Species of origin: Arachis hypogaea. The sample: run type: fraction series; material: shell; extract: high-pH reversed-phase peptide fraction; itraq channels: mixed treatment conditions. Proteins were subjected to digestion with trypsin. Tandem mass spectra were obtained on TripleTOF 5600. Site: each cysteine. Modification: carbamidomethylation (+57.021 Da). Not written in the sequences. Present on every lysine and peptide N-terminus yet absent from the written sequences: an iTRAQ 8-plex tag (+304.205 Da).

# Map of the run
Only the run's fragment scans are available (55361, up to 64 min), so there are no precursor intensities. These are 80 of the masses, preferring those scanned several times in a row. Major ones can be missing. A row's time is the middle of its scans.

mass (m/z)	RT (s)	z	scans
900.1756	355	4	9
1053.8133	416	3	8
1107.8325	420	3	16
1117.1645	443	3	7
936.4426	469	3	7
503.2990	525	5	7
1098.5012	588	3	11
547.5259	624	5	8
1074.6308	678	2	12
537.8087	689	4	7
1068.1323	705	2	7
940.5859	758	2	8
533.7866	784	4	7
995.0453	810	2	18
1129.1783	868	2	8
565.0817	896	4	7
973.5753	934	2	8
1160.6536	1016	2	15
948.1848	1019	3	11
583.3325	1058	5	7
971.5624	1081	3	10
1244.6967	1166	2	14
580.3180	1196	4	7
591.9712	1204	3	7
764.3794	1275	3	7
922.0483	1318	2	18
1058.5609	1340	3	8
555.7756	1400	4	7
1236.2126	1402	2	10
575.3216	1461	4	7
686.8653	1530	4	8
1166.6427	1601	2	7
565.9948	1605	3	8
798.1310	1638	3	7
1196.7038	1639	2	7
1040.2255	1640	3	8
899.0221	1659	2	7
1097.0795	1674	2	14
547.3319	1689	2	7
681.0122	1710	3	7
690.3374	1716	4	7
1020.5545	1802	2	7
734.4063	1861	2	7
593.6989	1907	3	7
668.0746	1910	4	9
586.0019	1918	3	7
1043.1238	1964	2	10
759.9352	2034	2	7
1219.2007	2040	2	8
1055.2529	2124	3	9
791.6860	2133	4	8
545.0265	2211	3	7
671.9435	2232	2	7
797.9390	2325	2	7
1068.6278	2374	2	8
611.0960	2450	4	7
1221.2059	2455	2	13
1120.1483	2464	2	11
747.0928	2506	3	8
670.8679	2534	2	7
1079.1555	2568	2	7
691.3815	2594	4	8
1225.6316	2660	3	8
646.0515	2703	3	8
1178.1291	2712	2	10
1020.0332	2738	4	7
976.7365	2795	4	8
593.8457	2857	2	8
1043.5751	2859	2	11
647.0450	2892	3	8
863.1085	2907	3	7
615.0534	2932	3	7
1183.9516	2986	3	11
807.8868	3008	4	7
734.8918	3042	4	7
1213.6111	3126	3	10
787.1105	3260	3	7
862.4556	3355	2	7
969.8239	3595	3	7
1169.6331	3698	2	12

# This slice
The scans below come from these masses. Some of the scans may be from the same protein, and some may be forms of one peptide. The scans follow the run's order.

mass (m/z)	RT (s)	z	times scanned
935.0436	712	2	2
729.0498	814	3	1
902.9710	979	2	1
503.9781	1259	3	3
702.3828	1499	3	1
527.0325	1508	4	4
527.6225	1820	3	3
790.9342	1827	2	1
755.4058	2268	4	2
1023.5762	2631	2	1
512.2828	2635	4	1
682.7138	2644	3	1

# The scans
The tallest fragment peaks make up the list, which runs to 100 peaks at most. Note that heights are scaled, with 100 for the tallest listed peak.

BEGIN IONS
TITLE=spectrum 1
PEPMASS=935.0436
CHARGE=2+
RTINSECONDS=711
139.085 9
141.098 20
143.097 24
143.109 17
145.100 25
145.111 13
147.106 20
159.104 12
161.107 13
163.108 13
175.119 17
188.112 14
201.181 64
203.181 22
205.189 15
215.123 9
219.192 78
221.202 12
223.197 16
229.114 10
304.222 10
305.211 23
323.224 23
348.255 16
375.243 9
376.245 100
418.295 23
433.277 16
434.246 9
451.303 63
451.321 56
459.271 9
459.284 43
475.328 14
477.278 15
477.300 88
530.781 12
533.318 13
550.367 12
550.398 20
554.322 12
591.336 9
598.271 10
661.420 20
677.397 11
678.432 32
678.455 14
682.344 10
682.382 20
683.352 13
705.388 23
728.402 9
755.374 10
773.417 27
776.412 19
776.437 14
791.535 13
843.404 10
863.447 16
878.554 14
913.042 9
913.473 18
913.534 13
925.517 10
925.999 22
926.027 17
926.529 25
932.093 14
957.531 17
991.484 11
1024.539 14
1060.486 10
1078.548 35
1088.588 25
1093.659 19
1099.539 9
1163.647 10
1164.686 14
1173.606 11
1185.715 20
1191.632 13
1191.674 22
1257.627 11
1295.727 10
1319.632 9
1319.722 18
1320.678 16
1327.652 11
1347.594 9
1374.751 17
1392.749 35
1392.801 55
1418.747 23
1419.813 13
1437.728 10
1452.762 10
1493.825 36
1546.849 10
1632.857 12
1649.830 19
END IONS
Possible sequences:
1) ATPMASQSIQVK | very high
From: Pyruvate kinase (Ahy_B05g078538, A0A444Z7B2)
Identified fragments:
- 305.211: tag ion
- 348.255: a1
- 376.245: b1
- 451.321: y1
- 459.284: b2-H2O
- 477.300: b2
- 661.420: y3-NH3
- 677.397: a4
- 678.455: y3
- 705.388: b4
- 776.437: b5
- 791.535: y4
- 863.447: b6
- 878.554: y5
- 926.027: parent-H2O^2+
- 926.529: parent-NH3^2+
- 1078.548: b8
- 1093.659: y7
- 1164.686: y8
- 1173.606: b9-H2O
- 1191.632: b9
- 1295.727: y9
- 1374.751: y10-H2O
- 1392.801: y10
- 1418.747: b11
- 1493.825: y11

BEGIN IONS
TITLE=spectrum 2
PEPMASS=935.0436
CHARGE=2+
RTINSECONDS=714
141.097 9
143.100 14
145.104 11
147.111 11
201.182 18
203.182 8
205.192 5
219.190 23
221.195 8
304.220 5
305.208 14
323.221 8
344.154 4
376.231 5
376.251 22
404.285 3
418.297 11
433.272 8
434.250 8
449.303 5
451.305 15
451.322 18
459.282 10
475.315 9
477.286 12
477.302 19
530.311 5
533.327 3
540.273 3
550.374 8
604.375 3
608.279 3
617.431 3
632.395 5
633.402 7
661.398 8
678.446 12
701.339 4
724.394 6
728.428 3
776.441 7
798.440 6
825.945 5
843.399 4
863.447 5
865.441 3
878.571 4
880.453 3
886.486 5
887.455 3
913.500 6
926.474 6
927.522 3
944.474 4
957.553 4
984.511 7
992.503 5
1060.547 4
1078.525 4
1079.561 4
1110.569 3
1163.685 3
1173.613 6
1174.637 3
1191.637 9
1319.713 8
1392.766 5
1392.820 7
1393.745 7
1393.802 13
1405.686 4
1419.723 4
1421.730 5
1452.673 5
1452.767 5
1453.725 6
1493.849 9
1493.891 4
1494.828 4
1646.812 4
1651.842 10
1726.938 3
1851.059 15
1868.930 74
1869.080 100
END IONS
Same precursor as scan 1 and at about the same time. The peaks in common include that scan's b2, b5, b6, b9, y1, y3, y5 and y11.
Possible sequences:
1) ATPMASQSIQVK | very high
From: Pyruvate kinase (Ahy_B05g078538, A0A444Z7B2)
Identified fragments:
- 376.251: b1
- 449.303: a2
- 451.322: y1
- 459.282: b2-H2O
- 477.302: b2
- 678.446: y3
- 776.441: b5
- 863.447: b6
- 878.571: y5
- 1060.547: b8-H2O
- 1173.613: b9-H2O
- 1174.637: b9-NH3
- 1191.637: b9
- 1319.713: b10
- 1392.766: y10
- 1493.849: y11
- 1869.080: parent

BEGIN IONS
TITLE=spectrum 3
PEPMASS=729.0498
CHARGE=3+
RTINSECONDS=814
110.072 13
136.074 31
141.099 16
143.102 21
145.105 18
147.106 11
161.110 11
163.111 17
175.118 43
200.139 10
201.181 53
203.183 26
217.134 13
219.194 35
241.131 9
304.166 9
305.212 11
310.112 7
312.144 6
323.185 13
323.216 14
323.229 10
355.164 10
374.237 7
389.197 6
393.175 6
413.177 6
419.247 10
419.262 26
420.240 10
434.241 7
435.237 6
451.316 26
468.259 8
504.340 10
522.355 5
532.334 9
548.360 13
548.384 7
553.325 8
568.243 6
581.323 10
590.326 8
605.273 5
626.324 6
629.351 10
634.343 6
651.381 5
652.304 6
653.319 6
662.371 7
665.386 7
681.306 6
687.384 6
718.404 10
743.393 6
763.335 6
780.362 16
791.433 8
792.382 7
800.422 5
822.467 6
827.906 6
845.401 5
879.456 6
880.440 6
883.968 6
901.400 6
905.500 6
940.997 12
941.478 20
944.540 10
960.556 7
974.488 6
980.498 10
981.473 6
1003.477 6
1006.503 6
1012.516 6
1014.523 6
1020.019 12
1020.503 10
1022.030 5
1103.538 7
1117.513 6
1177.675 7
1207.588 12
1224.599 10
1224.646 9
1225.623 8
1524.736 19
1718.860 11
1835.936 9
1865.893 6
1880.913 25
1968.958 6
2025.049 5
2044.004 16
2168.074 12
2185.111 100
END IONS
Possible sequences:
1) NIEGSRPFTVQANYER | very high
From: Pyruvate kinase (Ahy_B05g078538, A0A444Z7B2)
Identified fragments:
- 136.074: Y immonium
- 175.118: y1
- 304.166: y2
- 305.212: tag ion
- 419.262: b1
- 504.340: a2
- 532.334: b2
- 652.304: y5
- 718.404: b4
- 763.335: y6-NH3
- 780.362: y6
- 941.478: b14^2+
- 980.498: y8
- 1207.588: y10-NH3
- 1224.599: y10
- 1524.736: y13

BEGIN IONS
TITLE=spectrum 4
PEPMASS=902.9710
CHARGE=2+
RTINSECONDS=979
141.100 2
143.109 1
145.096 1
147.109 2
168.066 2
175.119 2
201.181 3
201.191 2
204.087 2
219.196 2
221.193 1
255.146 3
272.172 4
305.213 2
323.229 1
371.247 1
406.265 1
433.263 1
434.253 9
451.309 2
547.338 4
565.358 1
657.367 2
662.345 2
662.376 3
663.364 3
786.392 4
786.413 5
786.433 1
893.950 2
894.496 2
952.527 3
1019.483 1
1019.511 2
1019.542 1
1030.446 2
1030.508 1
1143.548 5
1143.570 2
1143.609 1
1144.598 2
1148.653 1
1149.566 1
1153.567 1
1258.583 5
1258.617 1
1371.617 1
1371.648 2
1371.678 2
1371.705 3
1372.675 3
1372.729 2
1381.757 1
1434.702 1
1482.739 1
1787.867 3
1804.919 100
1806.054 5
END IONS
Possible sequences:
1) EIDLEDENTAVPR | very high
From: Brix domain-containing protein (Ahy_B05g078213, A0A444Z6K9)
Identified fragments:
- 175.119: y1
- 255.146: y2-NH3
- 272.172: y2
- 305.213: tag ion
- 371.247: y3
- 406.265: a1
- 434.253: b1
- 547.338: b2
- 657.367: y6
- 662.376: b3
- 786.413: y7
- 893.950: parent-H2O^2+
- 1019.511: b6
- 1143.570: y10
- 1258.583: y11
- 1371.678: y12
- 1434.702: b10
- 1804.919: parent

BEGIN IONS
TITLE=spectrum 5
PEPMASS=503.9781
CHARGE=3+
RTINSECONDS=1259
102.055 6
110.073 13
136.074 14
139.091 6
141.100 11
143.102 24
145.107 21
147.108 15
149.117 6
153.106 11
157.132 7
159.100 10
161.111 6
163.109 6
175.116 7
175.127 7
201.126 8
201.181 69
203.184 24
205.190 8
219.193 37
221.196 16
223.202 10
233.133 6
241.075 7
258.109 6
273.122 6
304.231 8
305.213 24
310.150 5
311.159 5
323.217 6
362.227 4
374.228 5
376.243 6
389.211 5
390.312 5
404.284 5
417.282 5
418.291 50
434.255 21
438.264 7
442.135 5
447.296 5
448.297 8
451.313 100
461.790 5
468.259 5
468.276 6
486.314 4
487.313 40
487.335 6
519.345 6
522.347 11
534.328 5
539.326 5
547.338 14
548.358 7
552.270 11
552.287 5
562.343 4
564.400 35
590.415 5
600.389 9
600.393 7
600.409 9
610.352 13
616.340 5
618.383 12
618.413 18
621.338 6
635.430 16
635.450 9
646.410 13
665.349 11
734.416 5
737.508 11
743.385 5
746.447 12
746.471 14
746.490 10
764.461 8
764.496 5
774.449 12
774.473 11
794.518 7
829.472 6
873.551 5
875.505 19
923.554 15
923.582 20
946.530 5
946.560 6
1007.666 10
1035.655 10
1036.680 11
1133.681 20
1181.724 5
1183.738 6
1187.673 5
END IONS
Possible sequences:
1) LSLQEALK | moderate
From: Peroxisomal and mitochondrial division factor (Ahy_A07g031388, A0A445C3P1), if the peptide is right
Identified fragments:
- 102.055: E immonium
- 305.213: tag ion
- 374.228: y4-NH3^2+
- 418.291: b1
- 438.264: y5-NH3^2+
- 451.313: y1
- 487.313: b2-H2O
- 564.400: y2
- 590.415: a3
- 600.409: b3-H2O
- 618.413: b3
- 635.430: y3
- 746.471: b4
- 764.496: y4
- 875.505: b5
- 946.560: b6

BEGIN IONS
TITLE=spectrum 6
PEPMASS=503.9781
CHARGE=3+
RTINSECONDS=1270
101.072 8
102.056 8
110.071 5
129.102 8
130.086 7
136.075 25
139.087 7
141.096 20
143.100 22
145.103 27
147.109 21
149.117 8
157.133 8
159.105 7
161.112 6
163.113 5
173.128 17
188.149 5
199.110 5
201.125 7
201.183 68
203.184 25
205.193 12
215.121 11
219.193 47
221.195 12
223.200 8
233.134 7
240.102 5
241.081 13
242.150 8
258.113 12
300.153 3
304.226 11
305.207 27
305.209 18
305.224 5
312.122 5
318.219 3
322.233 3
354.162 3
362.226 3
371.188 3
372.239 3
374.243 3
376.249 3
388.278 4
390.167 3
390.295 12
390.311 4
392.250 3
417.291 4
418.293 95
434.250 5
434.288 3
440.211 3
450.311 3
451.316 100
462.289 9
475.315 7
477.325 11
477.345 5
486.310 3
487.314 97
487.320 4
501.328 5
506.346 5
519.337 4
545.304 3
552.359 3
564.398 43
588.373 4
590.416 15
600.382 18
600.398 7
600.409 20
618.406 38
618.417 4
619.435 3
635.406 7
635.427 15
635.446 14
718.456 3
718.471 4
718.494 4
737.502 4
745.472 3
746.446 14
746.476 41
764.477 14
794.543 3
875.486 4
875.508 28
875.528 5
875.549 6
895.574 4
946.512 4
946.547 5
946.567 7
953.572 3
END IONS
Possible sequences:
1) LSLQEALK | high
From: Peroxisomal and mitochondrial division factor (Ahy_A07g031388, A0A445C3P1)
Identified fragments:
- 101.072: Q immonium
- 102.056: E immonium
- 305.209: tag ion
- 318.219: y3^2+
- 371.188: LQE internal
- 390.295: a1
- 418.293: b1
- 434.288: y1-NH3
- 451.316: y1
- 487.320: b2-H2O
- 564.398: y2
- 590.416: a3
- 600.398: b3-H2O
- 618.417: b3
- 764.477: y4
- 875.508: b5
- 946.547: b6

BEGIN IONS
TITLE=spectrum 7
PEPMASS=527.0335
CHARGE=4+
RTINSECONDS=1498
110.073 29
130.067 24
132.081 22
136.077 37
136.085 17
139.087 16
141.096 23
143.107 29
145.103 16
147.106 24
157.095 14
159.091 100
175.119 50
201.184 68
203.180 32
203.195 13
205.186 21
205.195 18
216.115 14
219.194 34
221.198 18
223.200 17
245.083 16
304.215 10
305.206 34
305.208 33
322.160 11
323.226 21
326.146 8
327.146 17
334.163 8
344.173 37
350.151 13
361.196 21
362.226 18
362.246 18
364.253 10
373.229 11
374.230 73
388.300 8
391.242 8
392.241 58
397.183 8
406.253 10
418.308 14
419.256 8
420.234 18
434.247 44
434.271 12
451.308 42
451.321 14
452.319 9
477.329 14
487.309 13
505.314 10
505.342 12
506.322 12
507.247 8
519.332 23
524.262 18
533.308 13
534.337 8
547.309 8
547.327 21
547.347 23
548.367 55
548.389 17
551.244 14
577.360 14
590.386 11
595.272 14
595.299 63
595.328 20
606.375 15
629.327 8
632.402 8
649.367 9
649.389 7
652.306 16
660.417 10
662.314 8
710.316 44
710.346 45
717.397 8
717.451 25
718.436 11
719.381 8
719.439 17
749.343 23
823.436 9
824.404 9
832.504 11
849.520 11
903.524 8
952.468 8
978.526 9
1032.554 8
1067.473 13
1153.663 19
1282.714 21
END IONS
Possible sequences:
1) SLTKDEIDAYWR | very high
From: Uncharacterized protein (Ahy_B06g086129, A0A444YWT5)
Identified fragments:
- 136.077: Y immonium
- 159.091: W immonium
- 175.119: y1
- 344.173: y2-NH3
- 361.196: y2
- 364.253: a1
- 392.241: b1
- 477.329: a2
- 487.309: b2-H2O
- 524.262: y3
- 577.360: b5^2+
- 595.299: y4
- 606.375: b3
- 710.316: y5
- 952.468: y7
- 1067.473: y8

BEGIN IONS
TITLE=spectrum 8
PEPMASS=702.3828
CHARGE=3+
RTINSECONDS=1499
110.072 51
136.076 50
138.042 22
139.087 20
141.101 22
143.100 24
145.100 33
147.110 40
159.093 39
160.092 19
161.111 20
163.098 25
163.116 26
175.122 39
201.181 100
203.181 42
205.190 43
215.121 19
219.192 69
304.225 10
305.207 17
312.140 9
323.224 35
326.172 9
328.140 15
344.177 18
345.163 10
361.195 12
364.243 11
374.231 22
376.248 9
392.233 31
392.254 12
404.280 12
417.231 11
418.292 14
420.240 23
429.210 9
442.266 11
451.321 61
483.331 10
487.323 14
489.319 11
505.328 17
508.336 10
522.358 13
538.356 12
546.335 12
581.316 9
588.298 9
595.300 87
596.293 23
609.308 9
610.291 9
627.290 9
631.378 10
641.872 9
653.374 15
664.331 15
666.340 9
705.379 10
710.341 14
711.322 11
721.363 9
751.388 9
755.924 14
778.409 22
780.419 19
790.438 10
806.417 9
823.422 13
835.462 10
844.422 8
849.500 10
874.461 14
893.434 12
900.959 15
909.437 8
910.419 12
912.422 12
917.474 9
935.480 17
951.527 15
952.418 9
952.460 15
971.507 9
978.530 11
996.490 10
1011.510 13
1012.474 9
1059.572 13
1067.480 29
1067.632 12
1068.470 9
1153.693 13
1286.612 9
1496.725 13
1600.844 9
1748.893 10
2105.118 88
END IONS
The same neutral mass as scan 7, in a different charge state and at about the same time. Recurring here: that scan's y1, y2, y4, y7 and y8.
Possible sequences:
1) SLTKDEIDAYWR | very high
From: Uncharacterized protein (Ahy_B06g086129, A0A444YWT5)
Identified fragments:
- 136.076: Y immonium
- 159.093: W immonium
- 175.122: y1
- 344.177: y2-NH3
- 361.195: y2
- 364.243: a1
- 487.323: b2-H2O
- 505.328: b2
- 595.300: y4
- 641.872: b6^2+
- 755.924: b8^2+
- 823.422: y6
- 952.460: y7
- 1067.480: y8
- 1153.693: b5
- 1600.844: y10

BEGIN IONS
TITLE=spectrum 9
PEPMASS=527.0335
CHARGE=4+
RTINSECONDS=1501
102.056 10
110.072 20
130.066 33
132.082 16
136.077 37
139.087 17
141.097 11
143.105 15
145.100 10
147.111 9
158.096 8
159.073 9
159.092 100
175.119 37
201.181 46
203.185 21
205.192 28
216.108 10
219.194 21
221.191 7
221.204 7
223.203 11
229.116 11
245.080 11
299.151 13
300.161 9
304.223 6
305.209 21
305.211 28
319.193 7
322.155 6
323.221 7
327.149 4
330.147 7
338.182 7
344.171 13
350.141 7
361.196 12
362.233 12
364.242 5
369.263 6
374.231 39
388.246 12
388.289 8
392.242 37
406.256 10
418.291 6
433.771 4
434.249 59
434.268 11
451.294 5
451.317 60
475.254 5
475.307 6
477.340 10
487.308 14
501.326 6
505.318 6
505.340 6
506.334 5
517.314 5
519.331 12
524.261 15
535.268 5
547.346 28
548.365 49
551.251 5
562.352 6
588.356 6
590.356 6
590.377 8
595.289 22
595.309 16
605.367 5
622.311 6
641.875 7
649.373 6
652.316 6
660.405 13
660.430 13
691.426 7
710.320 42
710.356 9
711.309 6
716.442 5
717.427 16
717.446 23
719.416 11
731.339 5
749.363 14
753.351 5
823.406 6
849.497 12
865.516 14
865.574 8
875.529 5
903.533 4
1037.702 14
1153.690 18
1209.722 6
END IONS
The same precursor as scan 7 and at about the same time. Shared peaks include that scan's b1, y1, y2, y3, y4 and y5.
Possible sequences:
1) SLTKDEIDAYWR | very high
From: Uncharacterized protein (Ahy_B06g086129, A0A444YWT5)
Identified fragments:
- 136.077: Y immonium
- 159.092: W immonium
- 175.119: y1
- 305.211: tag ion
- 344.171: y2-NH3
- 361.196: y2
- 364.242: a1
- 392.242: b1
- 487.308: b2-H2O
- 505.318: b2
- 524.261: y3
- 588.356: b3-H2O
- 595.289: y4
- 641.875: b6^2+
- 710.320: y5
- 823.406: y6
- 1153.690: b5

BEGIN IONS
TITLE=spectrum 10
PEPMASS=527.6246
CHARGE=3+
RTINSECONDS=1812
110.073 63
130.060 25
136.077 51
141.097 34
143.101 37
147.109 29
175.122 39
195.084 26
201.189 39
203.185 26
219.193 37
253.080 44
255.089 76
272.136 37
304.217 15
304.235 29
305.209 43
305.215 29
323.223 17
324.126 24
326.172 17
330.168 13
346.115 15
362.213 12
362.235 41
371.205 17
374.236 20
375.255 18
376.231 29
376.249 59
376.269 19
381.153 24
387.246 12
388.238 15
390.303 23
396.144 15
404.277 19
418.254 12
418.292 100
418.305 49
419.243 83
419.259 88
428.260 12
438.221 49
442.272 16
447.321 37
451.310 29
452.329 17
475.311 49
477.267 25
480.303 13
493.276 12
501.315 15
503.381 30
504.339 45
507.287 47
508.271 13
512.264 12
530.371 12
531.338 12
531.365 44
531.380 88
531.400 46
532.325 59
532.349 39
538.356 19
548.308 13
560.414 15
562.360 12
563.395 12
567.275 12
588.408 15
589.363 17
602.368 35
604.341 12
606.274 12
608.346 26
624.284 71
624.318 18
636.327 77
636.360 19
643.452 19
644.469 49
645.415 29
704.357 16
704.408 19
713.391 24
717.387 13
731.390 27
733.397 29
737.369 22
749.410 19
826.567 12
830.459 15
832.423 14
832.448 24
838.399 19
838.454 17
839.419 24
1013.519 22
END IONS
Possible sequences:
1) AMELTETIVNR | high
From: Protein arginine methyltransferase NDUFAF7 (Ahy_A03g016273, A0A445E2Y8)
Identified fragments:
- 175.122: y1
- 272.136: y2-NH3
- 305.215: tag ion
- 371.205: y3-NH3
- 376.249: b1
- 388.238: y3
- 501.315: y4
- 507.287: b2
- 602.368: y5
- 608.346: a3
- 636.327: b3
- 713.391: y6-H2O
- 749.410: b4
- 832.448: y7

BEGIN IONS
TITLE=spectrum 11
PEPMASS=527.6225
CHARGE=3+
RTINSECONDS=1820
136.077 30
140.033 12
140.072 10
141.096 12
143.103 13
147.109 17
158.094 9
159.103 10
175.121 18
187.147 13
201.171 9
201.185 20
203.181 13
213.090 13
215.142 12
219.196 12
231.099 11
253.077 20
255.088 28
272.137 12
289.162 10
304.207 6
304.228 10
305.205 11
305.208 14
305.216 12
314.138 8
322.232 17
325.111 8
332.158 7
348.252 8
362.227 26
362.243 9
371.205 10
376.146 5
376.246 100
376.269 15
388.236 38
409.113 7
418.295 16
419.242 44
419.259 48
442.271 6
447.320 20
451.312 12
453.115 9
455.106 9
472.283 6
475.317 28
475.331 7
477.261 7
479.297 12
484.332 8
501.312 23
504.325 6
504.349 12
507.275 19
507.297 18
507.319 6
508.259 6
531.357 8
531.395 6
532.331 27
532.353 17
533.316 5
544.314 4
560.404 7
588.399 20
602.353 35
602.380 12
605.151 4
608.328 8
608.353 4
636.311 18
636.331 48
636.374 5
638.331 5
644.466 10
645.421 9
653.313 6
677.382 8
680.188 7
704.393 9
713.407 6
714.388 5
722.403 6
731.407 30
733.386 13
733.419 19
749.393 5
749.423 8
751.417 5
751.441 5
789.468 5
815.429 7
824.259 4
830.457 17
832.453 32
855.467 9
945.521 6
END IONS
The same precursor as scan 10 and at about the same time. Recurring here: that scan's b2, b3, b4, y1, y3, y4, y5 and y7.
Possible sequences:
1) AMELTETIVNR | very high
From: Protein arginine methyltransferase NDUFAF7 (Ahy_A03g016273, A0A445E2Y8)
Identified fragments:
- 158.094: y1-NH3
- 175.121: y1
- 272.137: y2-NH3
- 289.162: y2
- 348.252: a1
- 371.205: y3-NH3
- 376.246: b1
- 388.236: y3
- 479.297: a2
- 501.312: y4
- 507.297: b2
- 602.353: y5
- 608.328: a3
- 636.331: b3
- 713.407: y6-H2O
- 714.388: y6-NH3
- 731.407: y6
- 749.423: b4
- 815.429: y7-NH3
- 832.453: y7
- 945.521: y8

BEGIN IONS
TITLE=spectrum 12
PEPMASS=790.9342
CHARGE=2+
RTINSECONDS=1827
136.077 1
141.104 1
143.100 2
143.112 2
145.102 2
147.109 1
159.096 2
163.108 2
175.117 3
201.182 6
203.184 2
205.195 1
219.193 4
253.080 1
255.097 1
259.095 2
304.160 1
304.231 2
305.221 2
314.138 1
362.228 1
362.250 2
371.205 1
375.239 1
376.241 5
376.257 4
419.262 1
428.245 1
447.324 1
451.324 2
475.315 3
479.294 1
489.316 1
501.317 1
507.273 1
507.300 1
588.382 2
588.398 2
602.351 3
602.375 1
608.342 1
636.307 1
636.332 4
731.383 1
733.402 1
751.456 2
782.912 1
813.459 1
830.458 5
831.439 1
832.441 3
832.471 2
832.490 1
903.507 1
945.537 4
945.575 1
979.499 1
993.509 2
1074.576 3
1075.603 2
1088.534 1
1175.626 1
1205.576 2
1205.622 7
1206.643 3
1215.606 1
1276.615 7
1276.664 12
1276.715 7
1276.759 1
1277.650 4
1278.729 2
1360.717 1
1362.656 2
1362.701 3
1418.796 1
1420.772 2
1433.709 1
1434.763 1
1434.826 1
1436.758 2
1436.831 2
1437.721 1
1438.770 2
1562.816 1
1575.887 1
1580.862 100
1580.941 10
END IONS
Same neutral mass as scan 10, in a different charge state and at about the same time. The peaks in common include scan 10's b1, b2, b3, y1, y4 and y7.
Possible sequences:
1) AMELTETIVNR | high
From: Protein arginine methyltransferase NDUFAF7 (Ahy_A03g016273, A0A445E2Y8)
Identified fragments:
- 175.117: y1
- 371.205: y3-NH3
- 376.257: b1
- 479.294: a2
- 501.317: y4
- 507.300: b2
- 602.351: y5
- 608.342: a3
- 636.332: b3
- 832.441: y7
- 945.537: y8
- 979.499: b6
- 1074.576: y9
- 1175.626: b8-H2O
- 1205.622: y10
- 1580.862: parent
Probable second peptide in the scan: GLIYPPFSNIR, 2+, precursor 790.96. Ions: b2 475.315, b3 588.398, y6 733.402, b6 945.575, y8 993.509

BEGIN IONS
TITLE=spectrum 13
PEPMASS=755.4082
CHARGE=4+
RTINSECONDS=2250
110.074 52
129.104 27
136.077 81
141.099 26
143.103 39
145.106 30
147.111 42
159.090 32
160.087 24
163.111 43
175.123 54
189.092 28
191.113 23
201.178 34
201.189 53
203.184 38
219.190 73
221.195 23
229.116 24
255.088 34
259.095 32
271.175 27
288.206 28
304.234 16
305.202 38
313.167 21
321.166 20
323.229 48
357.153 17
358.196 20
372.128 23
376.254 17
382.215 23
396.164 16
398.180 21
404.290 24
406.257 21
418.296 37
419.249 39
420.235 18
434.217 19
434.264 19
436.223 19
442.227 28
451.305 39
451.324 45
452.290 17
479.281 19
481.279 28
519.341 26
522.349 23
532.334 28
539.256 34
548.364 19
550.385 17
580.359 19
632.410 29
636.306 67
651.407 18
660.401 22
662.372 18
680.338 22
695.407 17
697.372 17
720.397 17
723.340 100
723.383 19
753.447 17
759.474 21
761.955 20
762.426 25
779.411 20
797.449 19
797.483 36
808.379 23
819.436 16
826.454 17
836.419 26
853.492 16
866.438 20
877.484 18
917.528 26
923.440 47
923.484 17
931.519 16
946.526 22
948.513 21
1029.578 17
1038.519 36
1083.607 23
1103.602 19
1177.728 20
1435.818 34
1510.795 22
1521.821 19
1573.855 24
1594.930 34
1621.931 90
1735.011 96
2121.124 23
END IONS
Possible sequences:
1) TLIGHQIRPDSVLVFDSLSPSNYR | high
From: Uncharacterized protein (Ahy_A05g022140, A0A445CZT0)
Identified fragments:
- 110.074: H immonium
- 136.077: Y immonium
- 406.257: b1
- 479.281: b10^3+
- 519.341: b2
- 539.256: y4
- 636.306: y5
- 723.340: y6
- 836.419: y7
- 917.528: b14^2+
- 923.440: y8
- 1083.607: b17-NH3^2+
- 1435.818: b10
- 1621.931: b12
- 1735.011: b13

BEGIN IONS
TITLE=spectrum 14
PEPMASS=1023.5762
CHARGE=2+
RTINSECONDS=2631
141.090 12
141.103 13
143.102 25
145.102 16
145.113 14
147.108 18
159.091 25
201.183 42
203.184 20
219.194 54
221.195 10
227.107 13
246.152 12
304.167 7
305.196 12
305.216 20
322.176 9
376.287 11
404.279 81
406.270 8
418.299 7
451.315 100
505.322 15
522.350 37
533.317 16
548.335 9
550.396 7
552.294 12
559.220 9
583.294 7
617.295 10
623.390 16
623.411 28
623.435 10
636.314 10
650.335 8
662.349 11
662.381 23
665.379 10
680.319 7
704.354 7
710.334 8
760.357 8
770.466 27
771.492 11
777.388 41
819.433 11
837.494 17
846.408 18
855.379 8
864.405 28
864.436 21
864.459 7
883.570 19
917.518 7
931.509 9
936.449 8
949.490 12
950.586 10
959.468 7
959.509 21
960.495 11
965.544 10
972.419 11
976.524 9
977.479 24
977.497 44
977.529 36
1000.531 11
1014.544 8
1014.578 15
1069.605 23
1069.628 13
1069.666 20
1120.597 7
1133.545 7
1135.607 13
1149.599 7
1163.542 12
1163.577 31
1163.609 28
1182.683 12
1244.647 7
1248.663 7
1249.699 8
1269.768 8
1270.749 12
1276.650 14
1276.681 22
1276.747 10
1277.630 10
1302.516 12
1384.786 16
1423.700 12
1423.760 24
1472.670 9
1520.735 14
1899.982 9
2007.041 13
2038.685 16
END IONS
Possible sequences:
1) VEEDSIWLFTAK | very high
From: Pyruvate kinase (Ahy_B05g078538, A0A444Z7B2)
Identified fragments:
- 159.091: W immonium
- 376.287: a1
- 404.279: b1
- 451.315: y1
- 505.322: a2
- 522.350: y2
- 533.317: b2
- 623.411: y3
- 770.466: y4
- 777.388: b4
- 846.408: b5-H2O
- 864.436: b5
- 883.570: y5
- 959.509: b6-H2O
- 977.497: b6
- 1014.578: parent-H2O^2+
- 1069.628: y6
- 1163.577: b7
- 1248.663: a8
- 1269.768: y8
- 1276.681: b8
- 1384.786: y9
- 1423.760: b9

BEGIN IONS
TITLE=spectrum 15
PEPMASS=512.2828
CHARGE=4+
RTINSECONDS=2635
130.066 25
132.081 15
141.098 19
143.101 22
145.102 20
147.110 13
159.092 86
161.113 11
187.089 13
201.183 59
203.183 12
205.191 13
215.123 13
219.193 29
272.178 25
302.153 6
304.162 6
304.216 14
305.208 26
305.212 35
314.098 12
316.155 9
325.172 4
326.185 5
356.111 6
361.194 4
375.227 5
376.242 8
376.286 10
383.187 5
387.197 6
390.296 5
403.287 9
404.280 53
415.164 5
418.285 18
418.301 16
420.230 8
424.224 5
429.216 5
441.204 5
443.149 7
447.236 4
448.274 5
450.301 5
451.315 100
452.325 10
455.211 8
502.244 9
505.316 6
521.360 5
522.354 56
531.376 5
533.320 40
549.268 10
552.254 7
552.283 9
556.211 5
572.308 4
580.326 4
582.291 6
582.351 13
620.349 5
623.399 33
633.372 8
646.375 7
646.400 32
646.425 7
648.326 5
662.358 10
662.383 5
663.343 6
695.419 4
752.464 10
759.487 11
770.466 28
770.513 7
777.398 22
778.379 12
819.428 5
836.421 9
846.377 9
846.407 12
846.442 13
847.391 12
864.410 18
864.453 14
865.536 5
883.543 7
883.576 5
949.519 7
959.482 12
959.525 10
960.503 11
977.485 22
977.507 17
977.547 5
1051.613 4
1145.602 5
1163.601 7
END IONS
Same neutral mass as scan 14, in a different charge state and at about the same time. Recurring here: that scan's b2, b4, b6, b7, y1, y2, y3 and y4.
Possible sequences:
1) VEEDSIWLFTAK | very high
From: Pyruvate kinase (Ahy_B05g078538, A0A444Z7B2)
Identified fragments:
- 159.092: W immonium
- 305.212: tag ion
- 376.286: a1
- 387.197: SIW internal
- 404.280: b1
- 447.236: WLF internal
- 451.315: y1
- 505.316: a2
- 522.354: y2
- 533.320: b2
- 623.399: y3
- 662.358: b3
- 752.464: y4-H2O
- 770.466: y4
- 777.398: b4
- 836.421: a5
- 846.407: b5-H2O
- 864.410: b5
- 865.536: y5-H2O
- 883.543: y5
- 959.482: b6-H2O
- 977.507: b6
- 1051.613: y6-H2O
- 1163.601: b7

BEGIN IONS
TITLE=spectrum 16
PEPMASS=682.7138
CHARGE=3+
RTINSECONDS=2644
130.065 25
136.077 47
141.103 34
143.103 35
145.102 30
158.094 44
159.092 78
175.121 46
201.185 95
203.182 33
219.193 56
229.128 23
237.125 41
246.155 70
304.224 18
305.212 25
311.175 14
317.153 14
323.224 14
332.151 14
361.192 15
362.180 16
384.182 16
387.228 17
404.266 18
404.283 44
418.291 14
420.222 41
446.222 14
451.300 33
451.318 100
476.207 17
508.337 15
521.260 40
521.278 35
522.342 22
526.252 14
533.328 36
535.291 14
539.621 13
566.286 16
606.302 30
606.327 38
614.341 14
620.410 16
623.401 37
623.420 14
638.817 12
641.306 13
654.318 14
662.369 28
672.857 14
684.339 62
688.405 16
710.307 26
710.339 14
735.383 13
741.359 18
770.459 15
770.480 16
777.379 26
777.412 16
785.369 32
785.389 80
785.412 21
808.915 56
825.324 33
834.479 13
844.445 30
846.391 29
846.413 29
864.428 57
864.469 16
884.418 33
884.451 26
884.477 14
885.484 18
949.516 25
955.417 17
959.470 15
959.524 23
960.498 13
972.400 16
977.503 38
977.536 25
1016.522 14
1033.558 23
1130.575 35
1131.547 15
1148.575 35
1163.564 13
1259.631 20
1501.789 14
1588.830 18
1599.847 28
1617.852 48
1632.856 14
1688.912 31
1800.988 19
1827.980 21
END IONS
The same neutral mass as scan 15, in a different charge state and at about the same time. Shared peaks include scan 15's b1, b2, b3, b5, b6, y1, y3 and y4.
Possible sequences:
1) VEEDSIWLFTAK | very high
From: Pyruvate kinase (Ahy_B05g078538, A0A444Z7B2)
Identified fragments:
- 159.092: W immonium
- 305.212: tag ion
- 404.283: b1
- 451.318: y1
- 533.328: b2
- 623.401: y3
- 662.369: b3
- 770.480: y4
- 777.379: b4
- 846.413: b5-H2O
- 864.428: b5
- 949.516: a6
- 977.503: b6

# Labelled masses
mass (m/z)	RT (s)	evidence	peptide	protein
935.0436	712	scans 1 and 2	ATPMASQSIQVK	Pyruvate kinase (A0A444Z7B2)
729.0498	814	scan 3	NIEGSRPFTVQANYER	Pyruvate kinase (A0A444Z7B2)
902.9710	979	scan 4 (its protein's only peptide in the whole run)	EIDLEDENTAVPR	Brix domain-containing protein (A0A444Z6K9) (rests on one peptide)
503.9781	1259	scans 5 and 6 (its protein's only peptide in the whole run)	LSLQEALK	Peroxisomal and mitochondrial division factor (A0A445C3P1) (rests on one peptide)
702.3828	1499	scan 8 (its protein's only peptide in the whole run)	SLTKDEIDAYWR	Uncharacterized protein (A0A444YWT5) (rests on one peptide)
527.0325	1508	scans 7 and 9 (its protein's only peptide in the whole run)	SLTKDEIDAYWR	Uncharacterized protein (A0A444YWT5) (rests on one peptide)
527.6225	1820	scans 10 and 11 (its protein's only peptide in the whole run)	AMELTETIVNR	Protein arginine methyltransferase NDUFAF7 (A0A445E2Y8) (rests on one peptide)
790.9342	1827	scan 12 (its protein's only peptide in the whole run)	AMELTETIVNR	Protein arginine methyltransferase NDUFAF7 (A0A445E2Y8) (rests on one peptide)
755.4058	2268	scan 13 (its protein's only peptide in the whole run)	TLIGHQIRPDSVLVFDSLSPSNYR	Uncharacterized protein (A0A445CZT0) (rests on one peptide)
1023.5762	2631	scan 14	VEEDSIWLFTAK	Pyruvate kinase (A0A444Z7B2)
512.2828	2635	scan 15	VEEDSIWLFTAK	Pyruvate kinase (A0A444Z7B2)
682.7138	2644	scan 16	VEEDSIWLFTAK	Pyruvate kinase (A0A444Z7B2)

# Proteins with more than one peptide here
- Scans 1, 2, 3, 14, 15 and 16: 3 peptides of Pyruvate kinase (Ahy_B05g078538, A0A444Z7B2). These scans cover residues 167-194 and 555-566 of its 569 residues.